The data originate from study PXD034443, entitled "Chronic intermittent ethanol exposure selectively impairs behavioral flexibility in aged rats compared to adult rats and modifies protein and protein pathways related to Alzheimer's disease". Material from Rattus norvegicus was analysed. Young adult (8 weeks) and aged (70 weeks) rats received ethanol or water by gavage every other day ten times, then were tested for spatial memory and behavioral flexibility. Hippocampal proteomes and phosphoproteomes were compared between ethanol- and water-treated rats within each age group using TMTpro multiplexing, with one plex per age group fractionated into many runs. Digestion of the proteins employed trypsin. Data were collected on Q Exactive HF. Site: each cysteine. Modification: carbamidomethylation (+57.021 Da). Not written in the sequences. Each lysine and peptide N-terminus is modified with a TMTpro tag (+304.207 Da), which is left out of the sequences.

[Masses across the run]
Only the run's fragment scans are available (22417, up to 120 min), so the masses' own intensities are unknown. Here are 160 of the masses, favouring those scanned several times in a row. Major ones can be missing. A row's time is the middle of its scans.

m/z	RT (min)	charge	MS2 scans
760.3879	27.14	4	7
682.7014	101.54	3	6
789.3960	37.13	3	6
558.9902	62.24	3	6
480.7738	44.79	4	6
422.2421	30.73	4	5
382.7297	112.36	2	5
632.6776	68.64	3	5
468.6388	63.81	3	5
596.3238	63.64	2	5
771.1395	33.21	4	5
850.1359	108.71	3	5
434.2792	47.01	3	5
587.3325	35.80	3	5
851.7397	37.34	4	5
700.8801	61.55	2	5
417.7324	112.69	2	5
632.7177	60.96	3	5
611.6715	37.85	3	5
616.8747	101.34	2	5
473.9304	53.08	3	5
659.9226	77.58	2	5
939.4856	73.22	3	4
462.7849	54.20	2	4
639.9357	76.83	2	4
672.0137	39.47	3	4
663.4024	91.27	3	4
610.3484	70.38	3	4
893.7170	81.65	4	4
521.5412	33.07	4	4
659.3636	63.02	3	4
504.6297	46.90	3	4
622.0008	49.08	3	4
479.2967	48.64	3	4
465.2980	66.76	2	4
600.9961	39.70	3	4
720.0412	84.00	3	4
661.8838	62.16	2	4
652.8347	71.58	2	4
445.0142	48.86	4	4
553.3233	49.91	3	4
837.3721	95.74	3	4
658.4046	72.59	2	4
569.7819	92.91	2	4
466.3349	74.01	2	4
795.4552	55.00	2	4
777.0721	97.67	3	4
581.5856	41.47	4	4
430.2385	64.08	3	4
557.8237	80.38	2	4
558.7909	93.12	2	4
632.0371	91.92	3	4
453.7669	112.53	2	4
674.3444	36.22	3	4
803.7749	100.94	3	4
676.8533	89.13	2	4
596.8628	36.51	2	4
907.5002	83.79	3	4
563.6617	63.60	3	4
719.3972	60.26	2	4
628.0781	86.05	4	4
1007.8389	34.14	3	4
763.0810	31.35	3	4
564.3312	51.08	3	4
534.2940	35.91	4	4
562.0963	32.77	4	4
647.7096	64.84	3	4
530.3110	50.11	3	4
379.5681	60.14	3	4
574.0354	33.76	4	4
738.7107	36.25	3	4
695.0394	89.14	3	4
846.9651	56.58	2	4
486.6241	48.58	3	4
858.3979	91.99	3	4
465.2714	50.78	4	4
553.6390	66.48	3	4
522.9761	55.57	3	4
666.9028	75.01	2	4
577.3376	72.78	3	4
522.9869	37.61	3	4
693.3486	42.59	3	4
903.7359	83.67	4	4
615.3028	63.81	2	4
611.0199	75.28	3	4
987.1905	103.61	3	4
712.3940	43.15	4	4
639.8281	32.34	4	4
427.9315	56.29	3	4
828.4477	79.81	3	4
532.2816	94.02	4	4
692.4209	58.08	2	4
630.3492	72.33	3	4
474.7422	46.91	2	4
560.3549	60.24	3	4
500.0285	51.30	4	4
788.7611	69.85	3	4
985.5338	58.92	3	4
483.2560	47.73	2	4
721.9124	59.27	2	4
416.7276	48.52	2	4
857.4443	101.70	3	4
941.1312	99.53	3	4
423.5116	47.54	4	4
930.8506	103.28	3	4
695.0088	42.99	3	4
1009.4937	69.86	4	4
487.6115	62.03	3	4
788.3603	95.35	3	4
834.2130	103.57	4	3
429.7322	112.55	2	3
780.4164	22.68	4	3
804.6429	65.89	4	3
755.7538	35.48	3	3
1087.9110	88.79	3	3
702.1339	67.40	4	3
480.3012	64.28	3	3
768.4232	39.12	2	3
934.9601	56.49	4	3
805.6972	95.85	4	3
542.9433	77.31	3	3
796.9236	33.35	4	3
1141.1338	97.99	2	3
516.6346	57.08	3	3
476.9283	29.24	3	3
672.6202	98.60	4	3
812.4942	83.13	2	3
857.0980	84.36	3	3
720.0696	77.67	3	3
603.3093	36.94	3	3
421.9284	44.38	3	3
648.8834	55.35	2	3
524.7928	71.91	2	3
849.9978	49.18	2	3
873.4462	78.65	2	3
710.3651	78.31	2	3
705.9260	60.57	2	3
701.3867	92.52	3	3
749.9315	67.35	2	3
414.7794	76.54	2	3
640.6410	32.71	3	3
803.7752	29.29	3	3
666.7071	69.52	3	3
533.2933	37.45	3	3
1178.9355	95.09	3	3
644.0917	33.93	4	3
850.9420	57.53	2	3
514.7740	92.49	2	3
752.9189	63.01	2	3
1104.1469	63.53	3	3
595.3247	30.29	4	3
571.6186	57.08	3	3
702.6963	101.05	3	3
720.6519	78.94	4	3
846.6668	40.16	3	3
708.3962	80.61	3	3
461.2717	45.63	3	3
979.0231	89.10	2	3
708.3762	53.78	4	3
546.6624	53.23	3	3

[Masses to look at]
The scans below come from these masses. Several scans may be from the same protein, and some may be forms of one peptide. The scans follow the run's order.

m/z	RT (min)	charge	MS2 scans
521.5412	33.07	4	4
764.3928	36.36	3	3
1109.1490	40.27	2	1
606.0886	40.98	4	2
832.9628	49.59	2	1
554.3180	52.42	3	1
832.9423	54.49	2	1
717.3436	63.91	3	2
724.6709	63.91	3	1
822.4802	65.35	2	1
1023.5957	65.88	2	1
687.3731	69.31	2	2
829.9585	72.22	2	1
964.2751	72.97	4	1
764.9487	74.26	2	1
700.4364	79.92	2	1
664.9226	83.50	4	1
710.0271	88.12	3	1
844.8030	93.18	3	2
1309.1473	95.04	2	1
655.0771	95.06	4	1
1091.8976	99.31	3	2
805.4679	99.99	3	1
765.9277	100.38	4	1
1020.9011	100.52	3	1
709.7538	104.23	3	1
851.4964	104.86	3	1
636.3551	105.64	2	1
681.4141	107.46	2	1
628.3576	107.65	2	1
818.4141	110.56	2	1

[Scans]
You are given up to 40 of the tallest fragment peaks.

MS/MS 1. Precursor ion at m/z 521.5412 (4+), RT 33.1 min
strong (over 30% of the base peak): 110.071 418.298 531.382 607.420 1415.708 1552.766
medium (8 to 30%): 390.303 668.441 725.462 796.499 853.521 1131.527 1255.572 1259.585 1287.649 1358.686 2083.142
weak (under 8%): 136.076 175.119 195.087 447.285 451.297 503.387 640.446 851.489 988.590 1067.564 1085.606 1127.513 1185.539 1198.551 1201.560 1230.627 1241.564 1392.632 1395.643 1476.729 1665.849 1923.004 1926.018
What each peak is: [(110.07, "immonium H"), (136.08, "immonium Y"), (175.12, "y1"), (195.09, "int HG"), (390.30, "a1"), (418.30, "b1"), (503.39, "a2"), (531.38, "b2"), (607.42, "y2"), (640.45, "a3"), (668.44, "b3"), (725.46, "b4"), (796.50, "b5"), (851.49, "y4"), (853.52, "b6"), (1067.56, "y6"), (1085.61, "b8-H2O"), (1230.63, "y7"), (1287.65, "y8"), (1358.69, "y9"), (1415.71, "y10"), (1476.73, "b11"), (1552.77, "y11"), (1665.85, "y12"), (2083.14, "parent")]
Peptide: IIHGAGYSEEDKR, confident
Source protein: Guanine nucleotide-binding protein subunit alpha-11 (Gna11, Q9JID2)

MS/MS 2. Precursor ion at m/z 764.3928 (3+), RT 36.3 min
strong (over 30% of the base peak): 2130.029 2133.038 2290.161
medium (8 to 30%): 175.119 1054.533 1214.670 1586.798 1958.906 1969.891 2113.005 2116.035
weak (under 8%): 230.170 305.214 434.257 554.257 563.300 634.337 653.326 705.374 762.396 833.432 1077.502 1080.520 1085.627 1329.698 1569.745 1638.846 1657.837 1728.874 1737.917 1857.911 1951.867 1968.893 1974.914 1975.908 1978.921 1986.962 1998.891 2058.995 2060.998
What each peak is: [(175.12, "y1"), (305.21, "cleaved tag"), (434.26, "b1"), (554.26, "y4"), (563.30, "b2"), (634.34, "b3"), (653.33, "y5"), (705.37, "b4"), (762.40, "b5"), (833.43, "b6"), (1077.50, "b8"), (1085.63, "y6"), (1214.67, "y7"), (1329.70, "y8"), (1586.80, "y11"), (1638.85, "b10"), (1657.84, "y12"), (1728.87, "y13"), (1737.92, "b11"), (1857.91, "y14")]
Peptide: EEAAGAEDEKVYTDR, confident
Source protein: Calmodulin-regulated spectrin-associated protein 2 (Camsap2, D4AEC2)

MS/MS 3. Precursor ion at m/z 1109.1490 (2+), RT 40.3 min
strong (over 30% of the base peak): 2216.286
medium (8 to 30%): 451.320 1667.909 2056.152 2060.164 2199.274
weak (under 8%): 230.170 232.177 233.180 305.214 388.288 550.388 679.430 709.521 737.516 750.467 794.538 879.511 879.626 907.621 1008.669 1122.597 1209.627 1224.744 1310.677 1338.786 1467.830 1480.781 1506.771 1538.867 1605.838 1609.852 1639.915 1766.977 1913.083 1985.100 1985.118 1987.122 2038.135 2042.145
What each peak is: [(305.21, "cleaved tag"), (451.32, "y1"), (550.39, "y2"), (679.43, "y3"), (709.52, "a1"), (737.52, "b1"), (750.47, "y4"), (794.54, "b2"), (879.51, "y5"), (879.63, "a3"), (907.62, "b3"), (1008.67, "b4"), (1122.60, "y7"), (1209.63, "y8"), (1224.74, "b6"), (1310.68, "y9"), (1338.79, "b7"), (1467.83, "b8"), (1480.78, "y11"), (1538.87, "b9"), (1639.92, "a10"), (1667.91, "b10"), (1766.98, "b11")]
Peptide: KGITSENEAEVK, confident
Source protein: Wolframin ER transmembrane glycoprotein (Wfs1, E9PT53)

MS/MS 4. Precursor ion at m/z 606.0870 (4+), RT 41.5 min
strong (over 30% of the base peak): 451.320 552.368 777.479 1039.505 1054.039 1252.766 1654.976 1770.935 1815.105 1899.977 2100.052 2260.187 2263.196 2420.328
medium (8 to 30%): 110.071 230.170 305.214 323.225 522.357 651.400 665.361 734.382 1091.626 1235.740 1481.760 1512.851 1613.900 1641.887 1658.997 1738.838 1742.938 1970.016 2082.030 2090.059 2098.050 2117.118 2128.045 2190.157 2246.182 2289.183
What each peak is: [(305.21, "cleaved tag"), (451.32, "y1"), (522.36, "y2"), (651.40, "y3"), (1235.74, "b5-NH3"), (1252.77, "b5"), (1512.85, "b7"), (1613.90, "a8"), (1641.89, "b8"), (1742.94, "a9"), (1770.94, "b9"), (1899.98, "b10")]
Peptide: KFRPDMEEEEAK, confident
Source protein: Proteasome subunit beta type-7 (Psmb7, Q9JHW0)

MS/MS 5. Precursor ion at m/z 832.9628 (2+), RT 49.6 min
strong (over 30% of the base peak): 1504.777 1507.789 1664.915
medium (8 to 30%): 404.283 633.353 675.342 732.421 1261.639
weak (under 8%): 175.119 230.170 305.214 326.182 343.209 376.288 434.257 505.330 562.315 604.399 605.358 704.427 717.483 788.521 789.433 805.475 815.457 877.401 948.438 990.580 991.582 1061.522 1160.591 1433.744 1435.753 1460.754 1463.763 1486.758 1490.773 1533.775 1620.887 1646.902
What each peak is: [(175.12, "y1"), (305.21, "cleaved tag"), (326.18, "y3-NH3"), (343.21, "y3"), (376.29, "a1"), (404.28, "b1"), (505.33, "b2"), (604.40, "b3"), (675.34, "y7"), (717.48, "b4"), (788.52, "b5"), (877.40, "y9"), (948.44, "y10"), (990.58, "b7"), (991.58, "b7 M+1"), (1061.52, "y11"), (1160.59, "y12"), (1261.64, "y13"), (1664.92, "parent")]
Peptide: VTVLASDGSSTPAR, confident
Source protein: Protocadherin 9 (Pcdh9, A0A8I5ZK96)

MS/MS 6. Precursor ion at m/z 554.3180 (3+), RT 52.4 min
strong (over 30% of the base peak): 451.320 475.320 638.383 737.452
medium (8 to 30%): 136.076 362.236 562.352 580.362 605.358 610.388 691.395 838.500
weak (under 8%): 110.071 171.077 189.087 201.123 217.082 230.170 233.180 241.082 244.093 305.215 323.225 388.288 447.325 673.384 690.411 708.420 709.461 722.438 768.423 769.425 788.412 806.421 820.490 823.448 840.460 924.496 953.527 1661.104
What each peak is: [(136.08, "immonium Y"), (189.09, "int TD-CO"), (201.12, "int VT"), (217.08, "int TD"), (244.09, "int DQ"), (305.22, "cleaved tag"), (362.24, "b1"), (447.33, "a2"), (451.32, "y1"), (475.32, "b2"), (562.35, "y2-H2O"), (580.36, "y2"), (610.39, "a3"), (638.38, "b3"), (690.41, "y3-H2O"), (691.40, "y3-NH3"), (708.42, "y3"), (709.46, "a4"), (737.45, "b4"), (806.42, "y4-NH3"), (820.49, "b5-H2O"), (823.45, "y4"), (838.50, "b5"), (924.50, "y5"), (953.53, "b6")]
Peptide: GLYVTDQEK, confident
Source protein: Calmodulin-regulated spectrin-associated protein 2 (Camsap2, D4AEC2)

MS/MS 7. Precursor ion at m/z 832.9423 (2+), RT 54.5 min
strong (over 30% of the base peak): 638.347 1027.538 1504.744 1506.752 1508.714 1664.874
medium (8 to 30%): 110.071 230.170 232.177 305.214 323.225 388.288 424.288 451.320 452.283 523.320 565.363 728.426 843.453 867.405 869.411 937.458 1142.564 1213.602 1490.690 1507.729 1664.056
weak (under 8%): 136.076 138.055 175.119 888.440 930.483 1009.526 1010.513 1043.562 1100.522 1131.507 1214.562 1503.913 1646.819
What each peak is: [(136.08, "immonium Y"), (305.21, "cleaved tag"), (424.29, "a1"), (451.32, "y1"), (452.28, "b1"), (523.32, "b2"), (565.36, "y2"), (638.35, "b3"), (728.43, "y3"), (843.45, "y4"), (930.48, "y5"), (937.46, "b6"), (1009.53, "y6-H2O"), (1010.51, "y6-NH3"), (1027.54, "y6"), (1100.52, "b7"), (1142.56, "y7"), (1213.60, "y8"), (1214.56, "b8"), (1664.87, "parent")]
Peptide: FADPSDYNK, confident
Source protein: Aconitate hydratase, mitochondrial (Aco2, Q9ER34)

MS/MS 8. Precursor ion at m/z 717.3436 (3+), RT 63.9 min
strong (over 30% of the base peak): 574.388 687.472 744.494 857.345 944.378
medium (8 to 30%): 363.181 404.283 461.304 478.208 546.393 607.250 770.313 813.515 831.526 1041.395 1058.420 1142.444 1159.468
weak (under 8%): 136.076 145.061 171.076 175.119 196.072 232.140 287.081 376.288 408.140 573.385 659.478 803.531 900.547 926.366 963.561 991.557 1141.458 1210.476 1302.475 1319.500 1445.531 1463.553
What each peak is: [(136.08, "immonium Y"), (145.06, "int GS"), (175.12, "y1"), (232.14, "y2"), (363.18, "y3"), (376.29, "a1"), (404.28, "b1"), (408.14, "int YED"), (461.30, "b2"), (478.21, "y4"), (546.39, "a3"), (574.39, "b3"), (607.25, "y5"), (659.48, "a4"), (687.47, "b4"), (744.49, "b5"), (770.31, "y6"), (803.53, "a6"), (813.52, "b6-H2O"), (831.53, "b6"), (857.35, "y7"), (926.37, "y8-H2O"), (944.38, "y8"), (963.56, "a7"), (991.56, "b7"), (1041.40, "y9-NH3"), (1058.42, "y9"), (1141.46, "y10-H2O"), (1142.44, "y10-NH3"), (1159.47, "y10"), (1302.48, "y11-NH3"), (1319.50, "y11"), (1445.53, "y13-H2O"), (1463.55, "y13")]
Peptide: VGLIGSCTNSSYEDMGR, confident
Source protein: Aconitate hydratase, mitochondrial (Aco2, Q9ER34)

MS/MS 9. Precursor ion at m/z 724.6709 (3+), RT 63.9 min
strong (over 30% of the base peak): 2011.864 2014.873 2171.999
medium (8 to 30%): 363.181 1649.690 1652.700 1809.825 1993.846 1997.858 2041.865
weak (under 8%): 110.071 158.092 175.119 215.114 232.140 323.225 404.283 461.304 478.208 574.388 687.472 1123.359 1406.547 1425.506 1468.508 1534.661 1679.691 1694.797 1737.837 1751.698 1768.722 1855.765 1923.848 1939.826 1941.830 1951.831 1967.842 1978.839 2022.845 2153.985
Against scan 8, the neutral mass is about 21.98 Da heavier. The peaks in common include that scan's b1, b2, b3, b4, y1, y2, y3 and y4.
What each peak is: [(158.09, "y1-NH3"), (175.12, "y1"), (215.11, "y2-NH3"), (232.14, "y2"), (363.18, "y3"), (404.28, "b1"), (461.30, "b2"), (478.21, "y4"), (574.39, "b3"), (687.47, "b4"), (1468.51, "y13-NH3"), (1694.80, "b13"), (1751.70, "y16-NH3"), (1768.72, "y16"), (1809.83, "b14"), (1923.85, "b15-NH3"), (2172.00, "parent")]
Peptide: VGLIGSCTNSSYEDMGR and a sodium ion in place of a proton (+21.982 Da), position not fixed by the fragments, fairly confident
Source protein: Aconitate hydratase, mitochondrial (Aco2, Q9ER34)

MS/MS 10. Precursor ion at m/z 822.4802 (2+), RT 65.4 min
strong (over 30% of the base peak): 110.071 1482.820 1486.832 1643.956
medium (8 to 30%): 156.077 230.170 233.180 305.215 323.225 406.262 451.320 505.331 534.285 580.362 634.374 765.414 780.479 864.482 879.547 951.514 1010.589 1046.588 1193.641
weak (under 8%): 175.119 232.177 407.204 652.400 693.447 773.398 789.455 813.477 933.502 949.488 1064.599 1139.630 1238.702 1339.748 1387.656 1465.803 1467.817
What each peak is: [(305.22, "cleaved tag"), (406.26, "b1"), (451.32, "y1"), (505.33, "b2"), (580.36, "y2"), (634.37, "b3"), (693.45, "y3"), (765.41, "b4"), (780.48, "y4"), (813.48, "parent-H2O²⁺"), (864.48, "b5"), (879.55, "y5"), (933.50, "b6-H2O"), (951.51, "b6"), (1010.59, "y6"), (1046.59, "b7-H2O"), (1064.60, "b7"), (1139.63, "y7"), (1193.64, "b8"), (1238.70, "y8"), (1643.96, "parent")]
Peptide: TVEMVSIEK, confident
Source protein: Calmodulin-regulated spectrin-associated protein 2 (Camsap2, D4AEC2)

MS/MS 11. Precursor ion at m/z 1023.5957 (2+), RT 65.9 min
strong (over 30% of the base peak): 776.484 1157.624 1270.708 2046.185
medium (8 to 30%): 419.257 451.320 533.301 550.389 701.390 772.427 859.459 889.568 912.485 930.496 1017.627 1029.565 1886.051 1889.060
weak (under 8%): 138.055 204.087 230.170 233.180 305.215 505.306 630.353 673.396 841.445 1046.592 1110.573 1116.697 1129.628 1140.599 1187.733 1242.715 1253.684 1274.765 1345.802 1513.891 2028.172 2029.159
What each peak is: [(305.22, "cleaved tag"), (419.26, "b1"), (451.32, "y1"), (505.31, "a2"), (533.30, "b2"), (550.39, "y2"), (630.35, "b3"), (673.40, "a4"), (701.39, "b4"), (772.43, "b5"), (776.48, "y4"), (841.45, "b6-H2O"), (859.46, "b6"), (889.57, "y5"), (912.49, "b7-H2O"), (930.50, "b7"), (1017.63, "y6"), (1029.57, "b8"), (1116.70, "y7"), (1129.63, "a9"), (1140.60, "b9-NH3"), (1157.62, "b9"), (1187.73, "y8"), (1242.72, "a10"), (1253.68, "b10-NH3"), (1270.71, "b10"), (1274.77, "y9"), (1345.80, "y10"), (1513.89, "y12"), (2046.19, "parent")]
Peptide: NNPAASAVQIPEVK, confident
Source protein: Zinc finger RNA-binding protein (Zfr, Q562A2)

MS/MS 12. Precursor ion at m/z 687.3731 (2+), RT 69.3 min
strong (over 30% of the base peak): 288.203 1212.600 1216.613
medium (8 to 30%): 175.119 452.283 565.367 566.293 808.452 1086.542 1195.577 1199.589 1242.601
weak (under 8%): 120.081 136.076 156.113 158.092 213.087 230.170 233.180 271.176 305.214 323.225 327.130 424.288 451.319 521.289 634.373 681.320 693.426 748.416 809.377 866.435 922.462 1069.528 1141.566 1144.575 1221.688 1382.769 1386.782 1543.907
What each peak is: [(120.08, "immonium F"), (136.08, "immonium Y"), (158.09, "y1-NH3"), (175.12, "y1"), (271.18, "y2-NH3"), (288.20, "y2"), (305.21, "cleaved tag"), (424.29, "a1"), (452.28, "b1"), (565.37, "b2"), (566.29, "y4"), (681.32, "y5"), (693.43, "b3"), (808.45, "b4"), (809.38, "y6"), (922.46, "y7"), (1086.54, "b6")]
Peptide: FLQDYDIR, confident
Source protein: Calmodulin-regulated spectrin-associated protein 2 (Camsap2, D4AEC2)

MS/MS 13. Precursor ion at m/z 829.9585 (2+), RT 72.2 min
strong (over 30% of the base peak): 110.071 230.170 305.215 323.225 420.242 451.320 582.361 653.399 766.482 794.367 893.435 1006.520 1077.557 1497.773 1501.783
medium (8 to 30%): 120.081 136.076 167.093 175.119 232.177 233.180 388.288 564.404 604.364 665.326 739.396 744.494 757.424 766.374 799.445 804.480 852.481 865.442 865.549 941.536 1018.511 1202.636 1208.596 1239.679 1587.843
What each peak is: [(305.22, "cleaved tag"), (420.24, "b1"), (451.32, "y1"), (582.36, "y2"), (653.40, "y3"), (665.33, "b3"), (766.37, "a4"), (766.48, "y4"), (794.37, "b4"), (865.44, "a5"), (865.55, "y5"), (893.44, "b5"), (1006.52, "b6"), (1077.56, "b7"), (1208.60, "b8"), (1239.68, "y8")]
Peptide: DMNEVLAMK, confident
Source protein: Ankyrin repeat and MYND domain-containing protein 2 (Ankmy2, A0A0G2K8N6)

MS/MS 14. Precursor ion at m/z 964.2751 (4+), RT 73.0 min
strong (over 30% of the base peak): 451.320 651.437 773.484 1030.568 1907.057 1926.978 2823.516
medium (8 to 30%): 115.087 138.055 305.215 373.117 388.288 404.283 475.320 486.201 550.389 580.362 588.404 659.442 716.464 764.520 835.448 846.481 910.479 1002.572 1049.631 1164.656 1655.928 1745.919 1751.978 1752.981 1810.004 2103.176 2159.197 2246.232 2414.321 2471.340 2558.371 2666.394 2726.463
What each peak is: [(305.22, "cleaved tag"), (404.28, "b1"), (451.32, "y1"), (475.32, "b2"), (580.36, "y2"), (588.40, "b3"), (659.44, "b4"), (716.46, "b5"), (773.48, "b6"), (1002.57, "a8"), (1030.57, "b8"), (1655.93, "y12"), (1752.98, "y13"), (1810.00, "y14"), (1907.06, "y15"), (2103.18, "y17")]
Peptide: VALAGGPCPPASGPASGPVPGPPVERPPLATDEK, fairly confident
Source protein: F-box/LRR-repeat protein 16 (Fbxl16, Q5MJ12)

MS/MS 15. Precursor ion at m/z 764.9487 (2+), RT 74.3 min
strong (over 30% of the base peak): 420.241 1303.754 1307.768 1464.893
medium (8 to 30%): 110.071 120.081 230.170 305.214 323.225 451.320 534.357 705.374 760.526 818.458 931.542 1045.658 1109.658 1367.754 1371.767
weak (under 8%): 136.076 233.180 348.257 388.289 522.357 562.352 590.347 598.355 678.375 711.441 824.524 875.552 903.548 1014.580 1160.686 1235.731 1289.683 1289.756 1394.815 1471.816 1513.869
What each peak is: [(305.21, "cleaved tag"), (420.24, "b1"), (451.32, "y1"), (534.36, "y2-CH4SO"), (562.35, "a3"), (590.35, "b3"), (598.36, "y2"), (705.37, "b4"), (711.44, "y3"), (760.53, "y4-CH4SO"), (818.46, "b5"), (824.52, "y4"), (875.55, "y5-CH4SO"), (903.55, "a6"), (931.54, "b6"), (1014.58, "b7-CH4SO"), (1045.66, "y7-CH4SO"), (1109.66, "y7")]
Peptide: N(+0.98)GIDLLM(+15.99)K, confident
Source protein: Actin-related protein 2/3 complex subunit 5-like protein (Arpc5l, A1L108)

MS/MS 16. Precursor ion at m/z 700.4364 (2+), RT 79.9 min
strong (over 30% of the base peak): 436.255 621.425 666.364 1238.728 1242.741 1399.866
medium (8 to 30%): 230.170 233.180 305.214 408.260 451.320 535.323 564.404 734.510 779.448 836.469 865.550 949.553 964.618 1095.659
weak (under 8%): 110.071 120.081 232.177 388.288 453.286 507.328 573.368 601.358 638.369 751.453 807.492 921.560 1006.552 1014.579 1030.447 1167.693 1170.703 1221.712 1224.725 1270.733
What each peak is: [(305.21, "cleaved tag"), (408.26, "a1"), (436.26, "b1"), (451.32, "y1"), (507.33, "a2"), (535.32, "b2"), (564.40, "y2"), (621.43, "y3"), (638.37, "a3"), (666.36, "b3"), (734.51, "y4"), (751.45, "a4"), (779.45, "b4"), (836.47, "b5"), (865.55, "y5"), (921.56, "a6"), (949.55, "b6"), (964.62, "y6"), (1399.87, "parent")]
Peptide: MVMLGLK, confident
Source protein: Valine--tRNA ligase (Vars1, Q04462)

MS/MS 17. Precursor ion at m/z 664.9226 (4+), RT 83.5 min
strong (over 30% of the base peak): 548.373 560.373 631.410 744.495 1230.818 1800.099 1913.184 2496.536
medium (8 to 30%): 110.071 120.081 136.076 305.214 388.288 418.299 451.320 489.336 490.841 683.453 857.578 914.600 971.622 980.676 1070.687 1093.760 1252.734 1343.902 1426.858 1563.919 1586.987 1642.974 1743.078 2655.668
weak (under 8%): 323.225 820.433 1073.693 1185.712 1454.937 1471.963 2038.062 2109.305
What each peak is: [(110.07, "immonium H"), (305.21, "cleaved tag"), (418.30, "b1"), (451.32, "y1"), (489.34, "b2"), (490.84, "y3²⁺"), (548.37, "y2"), (560.37, "b3"), (631.41, "b4"), (683.45, "int HIK"), (744.50, "b5"), (857.58, "b6"), (914.60, "b7"), (971.62, "b8"), (980.68, "y3"), (1070.69, "b9"), (1093.76, "y4"), (1185.71, "b10"), (1230.82, "y5"), (1343.90, "y6"), (1426.86, "b12"), (1454.94, "y7-NH3"), (1471.96, "y7"), (1563.92, "b13"), (1586.99, "y8"), (1743.08, "y10"), (1800.10, "y11"), (1913.18, "y12"), (2109.31, "b15")]
Peptide: LAAAILGGVDQIHIKPK, confident
Source protein: RCG32973 (Fbll1, A6HDI9)

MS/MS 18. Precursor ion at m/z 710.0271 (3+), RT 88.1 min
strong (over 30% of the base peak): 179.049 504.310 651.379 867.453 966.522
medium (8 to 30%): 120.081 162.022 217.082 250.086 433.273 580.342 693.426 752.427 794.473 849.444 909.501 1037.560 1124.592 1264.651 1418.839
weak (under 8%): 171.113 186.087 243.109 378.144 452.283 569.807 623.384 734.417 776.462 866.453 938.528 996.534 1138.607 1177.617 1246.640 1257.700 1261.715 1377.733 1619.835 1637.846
What each peak is: [(120.08, "immonium F"), (171.11, "int VA"), (179.05, "y1"), (186.09, "int GQ"), (217.08, "int TD"), (243.11, "int GQG"), (250.09, "y2"), (378.14, "y4"), (433.27, "b1"), (504.31, "b2"), (623.38, "a3"), (651.38, "b3"), (734.42, "b4-H2O"), (752.43, "b4"), (849.44, "b5-H2O"), (867.45, "b5"), (938.53, "a6"), (966.52, "b6"), (1037.56, "b7"), (1138.61, "b8"), (1177.62, "b9-H2O"), (1264.65, "b10-H2O"), (1377.73, "b11-H2O"), (1619.84, "b14-H2O"), (1637.85, "b14")]
Peptide: QAFTDVATGSLGQGLGAAC, confident
Source protein: Transketolase (Tkt, P50137)

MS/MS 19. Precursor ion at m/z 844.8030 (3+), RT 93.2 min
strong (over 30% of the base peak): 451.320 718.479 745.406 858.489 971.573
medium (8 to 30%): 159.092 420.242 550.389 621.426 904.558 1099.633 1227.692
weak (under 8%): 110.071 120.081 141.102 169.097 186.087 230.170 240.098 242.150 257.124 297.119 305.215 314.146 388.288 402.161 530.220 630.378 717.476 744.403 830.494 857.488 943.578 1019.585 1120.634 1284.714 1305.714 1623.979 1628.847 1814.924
What each peak is: [(141.10, "int PA-CO"), (159.09, "immonium W"), (169.10, "int PA"), (186.09, "int QG"), (242.15, "int IQ"), (257.12, "int QQ"), (305.22, "cleaved tag"), (314.15, "int QQG"), (402.16, "int GQTD"), (420.24, "b1"), (451.32, "y1"), (550.39, "y2"), (621.43, "y3"), (630.38, "b3"), (718.48, "y4"), (745.41, "b4"), (830.49, "a5"), (858.49, "b5"), (904.56, "y5"), (943.58, "a6"), (971.57, "b6"), (1019.59, "y6"), (1099.63, "b7"), (1120.63, "y7"), (1227.69, "b8"), (1284.71, "b9"), (1305.71, "y9"), (1628.85, "b12"), (1814.92, "b13")]
Peptide: DPLDIIQQGQTDWPAVK, confident
Source protein: Teneurin-2 (Tenm2, Q9R1K2)

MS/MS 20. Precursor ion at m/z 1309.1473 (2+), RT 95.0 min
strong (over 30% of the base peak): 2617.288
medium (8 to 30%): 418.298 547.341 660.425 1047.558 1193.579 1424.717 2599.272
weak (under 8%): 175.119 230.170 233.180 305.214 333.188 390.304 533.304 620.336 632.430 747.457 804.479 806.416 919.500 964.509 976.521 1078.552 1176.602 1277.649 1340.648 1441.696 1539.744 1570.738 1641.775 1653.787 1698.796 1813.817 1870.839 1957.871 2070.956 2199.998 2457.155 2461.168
What each peak is: [(175.12, "y1"), (305.21, "cleaved tag"), (333.19, "y3"), (390.30, "a1"), (418.30, "b1"), (533.30, "y5"), (547.34, "b2"), (620.34, "y6"), (632.43, "a3"), (660.43, "b3"), (747.46, "b4"), (804.48, "b5"), (806.42, "y7"), (919.50, "y8"), (964.51, "b6"), (976.52, "y9"), (1047.56, "y10"), (1078.55, "b7"), (1176.60, "y11"), (1193.58, "b8"), (1277.65, "y12"), (1340.65, "b9"), (1424.72, "y13"), (1441.70, "b10"), (1539.74, "y14"), (1570.74, "b11"), (1641.78, "b12"), (1653.79, "y15"), (1698.80, "b13"), (1813.82, "y16"), (1870.84, "y17"), (1957.87, "y18"), (2070.96, "y19"), (2200.00, "y20"), (2617.29, "parent")]
Peptide: LELSGCNDFTEAGLWSSLSAR, confident
Source protein: F-box/LRR-repeat protein 16 (Fbxl16, Q5MJ12)

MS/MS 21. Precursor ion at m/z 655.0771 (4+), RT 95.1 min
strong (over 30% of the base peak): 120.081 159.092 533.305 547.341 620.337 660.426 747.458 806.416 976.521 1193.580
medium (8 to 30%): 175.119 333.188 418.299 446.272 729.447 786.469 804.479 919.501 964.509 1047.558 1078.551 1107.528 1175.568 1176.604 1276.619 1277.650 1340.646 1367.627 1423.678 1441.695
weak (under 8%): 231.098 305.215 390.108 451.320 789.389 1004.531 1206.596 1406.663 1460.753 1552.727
Same neutral mass as scan 20, at another charge and at about the same time. Shared peaks include that scan's y5, y6, y7, y8, y9, y10, y11 and y12.
What each peak is: [(120.08, "immonium F"), (159.09, "immonium W"), (175.12, "y1"), (231.10, "int TE"), (305.22, "cleaved tag"), (333.19, "y3"), (390.11, "int CND"), (418.30, "b1"), (446.27, "y4"), (533.31, "y5"), (547.34, "b2"), (620.34, "y6"), (660.43, "b3"), (729.45, "b4-H2O"), (747.46, "b4"), (786.47, "b5-H2O"), (789.39, "y7-NH3"), (804.48, "b5"), (806.42, "y7"), (919.50, "y8"), (964.51, "b6"), (976.52, "y9"), (1047.56, "y10"), (1078.55, "b7"), (1175.57, "b8-H2O"), (1176.60, "y11"), (1193.58, "b8"), (1277.65, "y12"), (1340.65, "b9"), (1423.68, "b10-H2O"), (1441.70, "b10"), (1552.73, "b11-H2O")]
Peptide: LELSGCNDFTEAGLWSSLSAR, confident
Source protein: F-box/LRR-repeat protein 16 (Fbxl16, Q5MJ12)

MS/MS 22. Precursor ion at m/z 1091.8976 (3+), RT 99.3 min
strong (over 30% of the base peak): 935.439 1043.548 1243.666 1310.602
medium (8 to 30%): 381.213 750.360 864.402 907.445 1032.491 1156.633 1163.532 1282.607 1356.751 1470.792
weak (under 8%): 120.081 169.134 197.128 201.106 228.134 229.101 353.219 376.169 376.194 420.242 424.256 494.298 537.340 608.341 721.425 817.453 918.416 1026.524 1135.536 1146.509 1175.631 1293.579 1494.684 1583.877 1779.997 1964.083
What each peak is: [(120.08, "immonium F"), (169.13, "int PV-CO"), (197.13, "int PV"), (201.11, "int PM-CO"), (228.13, "int IN"), (229.10, "int PM"), (376.17, "int PMF"), (376.19, "y3"), (381.21, "int PSPV"), (420.24, "b1"), (424.26, "int PVIN"), (494.30, "int PSPVI"), (537.34, "int PVINI"), (608.34, "int PSPVIN"), (750.36, "b4"), (817.45, "y7"), (864.40, "b5"), (907.45, "a6"), (918.42, "b6-NH3"), (935.44, "b6"), (1026.52, "y9-NH3"), (1032.49, "b7"), (1043.55, "y9"), (1135.54, "a8"), (1146.51, "b8-NH3"), (1156.63, "y10"), (1163.53, "b8"), (1243.67, "y11"), (1282.61, "a9"), (1293.58, "b9-NH3"), (1310.60, "b9"), (1356.75, "y12"), (1470.79, "y13"), (1494.68, "b11"), (1583.88, "y14"), (1780.00, "y16"), (1964.08, "y18")]
Peptide: DTNDNAPMFPSPVINISIPENTLINSR, confident
Source protein: Protocadherin 9 (Pcdh9, A0A8I5ZK96)

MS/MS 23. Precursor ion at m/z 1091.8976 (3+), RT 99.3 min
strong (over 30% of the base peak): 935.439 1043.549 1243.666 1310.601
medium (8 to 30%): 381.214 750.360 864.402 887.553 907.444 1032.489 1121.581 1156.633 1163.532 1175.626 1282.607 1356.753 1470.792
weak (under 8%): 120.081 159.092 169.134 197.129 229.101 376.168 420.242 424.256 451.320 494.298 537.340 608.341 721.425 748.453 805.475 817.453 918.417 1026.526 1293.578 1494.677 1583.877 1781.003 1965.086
Same precursor as scan 22 and at about the same time. Recurring here: that scan's b11, y7, y9, y10, y11, y12, y13 and y14.
What each peak is: [(120.08, "immonium F"), (169.13, "int PV-CO"), (197.13, "int PV"), (229.10, "int PM"), (376.17, "int PMF"), (381.21, "int PSPV"), (420.24, "b1"), (424.26, "int PVIN"), (494.30, "int PSPVI"), (537.34, "int PVINI"), (608.34, "int PSPVIN"), (750.36, "b4"), (817.45, "y7"), (864.40, "b5"), (907.44, "a6"), (918.42, "b6-NH3"), (935.44, "b6"), (1026.53, "y9-NH3"), (1032.49, "b7"), (1043.55, "y9"), (1156.63, "y10"), (1163.53, "b8"), (1243.67, "y11"), (1282.61, "a9"), (1293.58, "b9-NH3"), (1310.60, "b9"), (1356.75, "y12"), (1470.79, "y13"), (1494.68, "b11"), (1583.88, "y14")]
Peptide: DTNDNAPMFPSPVINISIPENTLINSR, confident
Source protein: Protocadherin 9 (Pcdh9, A0A8I5ZK96)

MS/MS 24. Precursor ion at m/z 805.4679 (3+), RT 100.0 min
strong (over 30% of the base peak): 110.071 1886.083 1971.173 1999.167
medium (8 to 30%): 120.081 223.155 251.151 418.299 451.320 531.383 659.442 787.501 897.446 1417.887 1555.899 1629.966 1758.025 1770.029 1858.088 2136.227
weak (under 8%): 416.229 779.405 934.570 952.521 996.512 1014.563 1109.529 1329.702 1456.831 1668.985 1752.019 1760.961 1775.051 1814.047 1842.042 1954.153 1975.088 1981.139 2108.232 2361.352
What each peak is: [(110.07, "immonium H"), (120.08, "immonium F"), (223.16, "int LH-CO"), (251.15, "int LH"), (416.23, "y3"), (418.30, "b1"), (531.38, "b2"), (659.44, "b3"), (787.50, "b4"), (934.57, "b5"), (1417.89, "b9"), (1629.97, "b11"), (1758.03, "b12"), (1858.09, "a13"), (1886.08, "b13"), (1971.17, "a14"), (1999.17, "b14"), (2108.23, "a15"), (2136.23, "b15")]
Peptide: LIQQFLTLRPDQQLHIF, confident
Source protein: Phosphatidate cytidylyltransferase 2 (Cds2, Q91XU8)

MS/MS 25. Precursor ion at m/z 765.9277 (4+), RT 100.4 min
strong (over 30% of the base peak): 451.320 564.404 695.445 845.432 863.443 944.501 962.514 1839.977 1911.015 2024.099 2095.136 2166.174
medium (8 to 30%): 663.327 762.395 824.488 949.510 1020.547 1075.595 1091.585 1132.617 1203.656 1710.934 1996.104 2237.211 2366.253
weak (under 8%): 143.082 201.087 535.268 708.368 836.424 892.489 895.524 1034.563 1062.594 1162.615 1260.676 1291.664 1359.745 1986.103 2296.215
What each peak is: [(143.08, "int AA"), (201.09, "int EA"), (451.32, "y1"), (535.27, "b2"), (564.40, "y2"), (663.33, "b3"), (695.45, "y3"), (762.40, "b4"), (824.49, "y4"), (845.43, "b5-H2O"), (863.44, "b5"), (895.52, "y5"), (944.50, "b6-H2O"), (962.51, "b6"), (1075.60, "b7"), (1132.62, "b8"), (1203.66, "b9"), (1260.68, "b10"), (1359.75, "b11"), (1710.93, "b14"), (1839.98, "b15"), (1911.02, "b16"), (1986.10, "y17"), (1996.10, "a17"), (2024.10, "b17"), (2095.14, "b18"), (2166.17, "b19"), (2237.21, "b20"), (2366.25, "b21")]
Peptide: DDQVTVIGAGVTLHEALAAAEMLK, confident
Source protein: Transketolase (Tkt, P50137)

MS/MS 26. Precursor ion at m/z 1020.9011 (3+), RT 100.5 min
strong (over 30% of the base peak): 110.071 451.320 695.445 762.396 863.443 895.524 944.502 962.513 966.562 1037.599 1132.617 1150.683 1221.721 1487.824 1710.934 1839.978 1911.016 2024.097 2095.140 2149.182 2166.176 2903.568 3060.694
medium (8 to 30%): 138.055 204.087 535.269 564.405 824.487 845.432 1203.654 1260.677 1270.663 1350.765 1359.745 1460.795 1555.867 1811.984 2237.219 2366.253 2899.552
Same neutral mass as scan 25, in a different charge state and at about the same time. Recurring here: scan 25's b19, b20, b21, y1, y2, y3, y4 and y5.
What each peak is: [(110.07, "immonium H"), (451.32, "y1"), (535.27, "b2"), (564.41, "y2"), (695.45, "y3"), (762.40, "b4"), (824.49, "y4"), (845.43, "b5-H2O"), (863.44, "b5"), (895.52, "y5"), (944.50, "b6-H2O"), (962.51, "b6"), (966.56, "y6"), (1037.60, "y7"), (1132.62, "b8"), (1150.68, "y8"), (1203.65, "b9"), (1221.72, "y9"), (1260.68, "b10"), (1350.77, "y10"), (1359.75, "b11"), (1460.80, "b12"), (1487.82, "y11"), (1555.87, "b13-H2O"), (1710.93, "b14"), (1811.98, "a15"), (1839.98, "b15"), (1911.02, "b16"), (2024.10, "b17"), (2095.14, "b18"), (2166.18, "b19"), (2237.22, "b20"), (2366.25, "b21"), (3060.69, "parent")]
Peptide: DDQVTVIGAGVTLHEALAAAEMLK, confident
Source protein: Transketolase (Tkt, P50137)

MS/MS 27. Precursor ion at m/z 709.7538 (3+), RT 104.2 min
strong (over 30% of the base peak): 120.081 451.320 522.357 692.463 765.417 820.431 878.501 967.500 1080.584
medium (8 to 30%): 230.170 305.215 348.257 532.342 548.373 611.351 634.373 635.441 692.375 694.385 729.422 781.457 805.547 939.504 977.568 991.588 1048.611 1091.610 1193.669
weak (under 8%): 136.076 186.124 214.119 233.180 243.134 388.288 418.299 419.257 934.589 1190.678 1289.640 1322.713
What each peak is: [(120.08, "immonium F"), (243.13, "int IE"), (305.22, "cleaved tag"), (419.26, "b1"), (451.32, "y1"), (522.36, "y2"), (532.34, "b2"), (635.44, "y3"), (692.38, "b3"), (692.46, "y4"), (805.55, "y5"), (820.43, "b4"), (934.59, "y6"), (939.50, "a5"), (967.50, "b5"), (1080.58, "b6"), (1193.67, "b7"), (1322.71, "b8")]
Peptide: NICQFLIEIGLAK, confident
Source protein: Eukaryotic translation initiation factor 1 (Eif1, A0ABK0KVZ2)

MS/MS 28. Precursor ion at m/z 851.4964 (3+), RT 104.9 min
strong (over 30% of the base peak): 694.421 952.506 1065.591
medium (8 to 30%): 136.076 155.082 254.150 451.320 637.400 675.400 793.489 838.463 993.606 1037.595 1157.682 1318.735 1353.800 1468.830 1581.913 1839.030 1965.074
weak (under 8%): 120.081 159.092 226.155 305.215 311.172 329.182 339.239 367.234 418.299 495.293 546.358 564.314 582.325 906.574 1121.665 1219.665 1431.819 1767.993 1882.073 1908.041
What each peak is: [(136.08, "immonium Y"), (155.08, "int PG"), (159.09, "immonium W"), (254.15, "int PGV"), (305.22, "cleaved tag"), (311.17, "int IQS-H2O"), (329.18, "int IQS"), (367.23, "int IPGV"), (418.30, "b1"), (451.32, "y1"), (495.29, "int PGVIQ"), (546.36, "b2"), (582.33, "int PGVIQS"), (637.40, "y2"), (675.40, "b3"), (694.42, "y3"), (793.49, "y4"), (838.46, "b4"), (906.57, "y5"), (952.51, "b5"), (993.61, "y6"), (1037.60, "a6"), (1065.59, "b6"), (1121.67, "y7"), (1219.67, "b8"), (1318.74, "b9"), (1431.82, "b10")]
Peptide: LQEYNIPGVIQSLVGWK, confident
Source protein: Phosphatidate cytidylyltransferase 2 (Cds2, Q91XU8)

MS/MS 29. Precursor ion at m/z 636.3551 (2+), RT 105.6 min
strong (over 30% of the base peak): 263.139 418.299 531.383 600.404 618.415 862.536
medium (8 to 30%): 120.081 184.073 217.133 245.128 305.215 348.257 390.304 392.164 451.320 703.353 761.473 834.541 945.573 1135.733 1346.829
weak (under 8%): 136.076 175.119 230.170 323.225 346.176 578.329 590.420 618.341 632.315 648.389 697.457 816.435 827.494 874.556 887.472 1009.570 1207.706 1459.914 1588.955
What each peak is: [(120.08, "immonium F"), (245.13, "y2-H2O"), (263.14, "y2"), (305.22, "cleaved tag"), (346.18, "y3-CH4SO"), (390.30, "a1"), (392.16, "y3-H2O"), (418.30, "b1"), (531.38, "b2"), (590.42, "a3"), (600.40, "b3-H2O"), (618.42, "b3"), (697.46, "b4-H2O"), (834.54, "a5"), (862.54, "b5"), (945.57, "b6-CH4SO"), (1009.57, "b6")]
Peptide: LLSPFM(+15.99)PF, confident
Source protein: Valine--tRNA ligase (Vars1, Q04462)

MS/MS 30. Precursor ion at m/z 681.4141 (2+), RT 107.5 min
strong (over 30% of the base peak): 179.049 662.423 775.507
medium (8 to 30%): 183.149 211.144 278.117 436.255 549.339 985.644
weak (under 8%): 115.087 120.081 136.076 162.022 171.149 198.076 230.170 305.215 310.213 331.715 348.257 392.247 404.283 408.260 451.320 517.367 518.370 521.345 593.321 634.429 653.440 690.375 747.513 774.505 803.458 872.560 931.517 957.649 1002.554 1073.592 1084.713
What each peak is: [(179.05, "y1"), (183.15, "int LP-CO"), (211.14, "int LP"), (278.12, "y2"), (305.22, "cleaved tag"), (310.21, "int PLV"), (408.26, "a1"), (436.26, "b1"), (521.35, "a2"), (549.34, "b2"), (634.43, "a3"), (662.42, "b3"), (747.51, "a4"), (775.51, "b4"), (872.56, "b5"), (957.65, "a6"), (985.64, "b6"), (1084.71, "b7")]
Peptide: MIILPLVVC, confident
Source protein: Amino acid transporter (Slc1a4, A6JQ21)

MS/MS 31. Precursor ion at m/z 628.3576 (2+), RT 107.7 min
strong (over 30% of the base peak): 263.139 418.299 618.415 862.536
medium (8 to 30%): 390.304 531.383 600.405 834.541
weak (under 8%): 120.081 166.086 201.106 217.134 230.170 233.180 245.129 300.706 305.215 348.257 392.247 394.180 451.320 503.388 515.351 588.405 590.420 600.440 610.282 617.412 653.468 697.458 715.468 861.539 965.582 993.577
Against scan 29, the neutral mass is about 15.99 Da lighter. The peaks in common include scan 29's b1, b2, b3, b5 and y2. Shifted by that mass: that scan's b6 to 993.58.
What each peak is: [(120.08, "immonium F"), (166.09, "y1"), (245.13, "y2-H2O"), (263.14, "y2"), (305.22, "cleaved tag"), (390.30, "a1"), (394.18, "y3"), (418.30, "b1"), (503.39, "a2"), (531.38, "b2"), (590.42, "a3"), (600.41, "b3-H2O"), (618.42, "b3"), (697.46, "b4-H2O"), (715.47, "b4"), (834.54, "a5"), (862.54, "b5"), (965.58, "a6"), (993.58, "b6")]
Peptide: LLSPFMPF, confident
Source protein: Valine--tRNA ligase (Vars1, Q04462)

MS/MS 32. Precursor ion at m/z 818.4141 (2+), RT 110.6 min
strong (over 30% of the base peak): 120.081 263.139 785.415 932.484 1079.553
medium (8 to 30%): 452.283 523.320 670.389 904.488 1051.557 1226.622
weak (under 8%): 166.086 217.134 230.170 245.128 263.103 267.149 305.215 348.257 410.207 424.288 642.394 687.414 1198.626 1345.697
What each peak is: [(120.08, "immonium F"), (166.09, "y1"), (245.13, "y2-H2O"), (263.10, "int FD"), (263.14, "y2"), (305.22, "cleaved tag"), (410.21, "y3"), (424.29, "a1"), (452.28, "b1"), (523.32, "b2"), (642.39, "a3"), (670.39, "b3"), (785.42, "b4"), (904.49, "a5"), (932.48, "b5"), (1051.56, "a6"), (1079.55, "b6"), (1198.63, "a7"), (1226.62, "b7")]
Peptide: FAFDFFFFPF, confident
Source protein: Wolframin ER transmembrane glycoprotein (Wfs1, E9PT53)

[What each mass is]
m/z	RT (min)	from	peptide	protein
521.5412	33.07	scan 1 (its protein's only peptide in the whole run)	IIHGAGYSEEDKR	Gna11 (rests on one peptide)
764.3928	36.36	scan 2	EEAAGAEDEKVYTDR	Camsap2
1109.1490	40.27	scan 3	KGITSENEAEVK	Wfs1
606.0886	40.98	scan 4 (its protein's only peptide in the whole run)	KFRPDMEEEEAK	Psmb7 (rests on one peptide)
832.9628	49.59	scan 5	VTVLASDGSSTPAR	Pcdh9
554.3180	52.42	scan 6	GLYVTDQEK	Camsap2
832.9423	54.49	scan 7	FADPSDYNK	Aco2
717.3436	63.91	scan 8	VGLIGSCTNSSYEDMGR	Aco2
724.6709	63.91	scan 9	VGLIGSCTNSSYEDMGR plus a sodium ion in place of a proton (+21.982 Da), site not determined	Aco2
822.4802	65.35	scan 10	TVEMVSIEK	Camsap2
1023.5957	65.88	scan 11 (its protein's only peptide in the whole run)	NNPAASAVQIPEVK	Zfr (rests on one peptide)
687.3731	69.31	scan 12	FLQDYDIR	Camsap2
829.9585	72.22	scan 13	DMNEVLAMK	Ankmy2
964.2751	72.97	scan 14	VALAGGPCPPASGPASGPVPGPPVERPPLATDEK	Fbxl16
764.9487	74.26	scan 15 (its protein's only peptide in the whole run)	N(+0.98)GIDLLM(+15.99)K	Arpc5l (rests on one peptide)
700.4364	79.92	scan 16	MVMLGLK	Vars1
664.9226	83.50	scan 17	LAAAILGGVDQIHIKPK	Fbll1
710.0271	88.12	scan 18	QAFTDVATGSLGQGLGAAC	Tkt
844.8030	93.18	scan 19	DPLDIIQQGQTDWPAVK	Tenm2
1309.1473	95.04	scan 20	LELSGCNDFTEAGLWSSLSAR	Fbxl16
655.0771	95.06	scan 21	LELSGCNDFTEAGLWSSLSAR	Fbxl16
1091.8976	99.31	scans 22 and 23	DTNDNAPMFPSPVINISIPENTLINSR	Pcdh9
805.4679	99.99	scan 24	LIQQFLTLRPDQQLHIF	Cds2
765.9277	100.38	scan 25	DDQVTVIGAGVTLHEALAAAEMLK	Tkt
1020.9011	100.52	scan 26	DDQVTVIGAGVTLHEALAAAEMLK	Tkt
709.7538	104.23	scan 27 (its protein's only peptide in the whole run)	NICQFLIEIGLAK	Eif1 (rests on one peptide)
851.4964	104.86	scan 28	LQEYNIPGVIQSLVGWK	Cds2
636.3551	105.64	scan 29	LLSPFM(+15.99)PF	Vars1
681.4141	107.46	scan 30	MIILPLVVC	Slc1a4
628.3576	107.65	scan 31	LLSPFMPF	Vars1
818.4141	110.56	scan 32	FAFDFFFFPF	Wfs1

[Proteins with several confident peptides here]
- Scans 2, 6, 10 and 12: 4 peptides of Calmodulin-regulated spectrin-associated protein 2 (Camsap2, D4AEC2). These scans cover residues 111-119, 148-156, 640-647 and 797-811 of its 1470 residues.
- Scans 3 and 32: 2 peptides of Wolframin ER transmembrane glycoprotein (Wfs1, E9PT53). These scans cover residues 207-218 and 930-939 of its 943 residues.
- Scans 5, 22 and 23: 2 peptides of Protocadherin 9 (Pcdh9, A0A8I5ZK96). These scans cover residues 134-160 and 328-341 of its 1237 residues.
- Scans 7, 8 and 9: 2 peptides of Aconitate hydratase, mitochondrial (Aco2, Q9ER34). These scans cover residues 379-395 and 709-717 of its 780 residues.
- Scans 14, 20 and 21: 2 peptides of F-box/LRR-repeat protein 16 (Fbxl16, Q5MJ12). These scans cover residues 67-100 and 223-243 of its 479 residues.
- Scans 16, 29 and 31: 2 peptides of Valine--tRNA ligase (Vars1, Q04462). These scans cover residues 833-839 and 1059-1066 of its 1264 residues.
- Scans 18, 25 and 26: 2 peptides of Transketolase (Tkt, P50137). These scans cover residues 115-133 and 500-523 of its 623 residues.
- Scans 24 and 28: 2 peptides of Phosphatidate cytidylyltransferase 2 (Cds2, Q91XU8). These scans cover residues 311-327 and 407-423 of its 443 residues.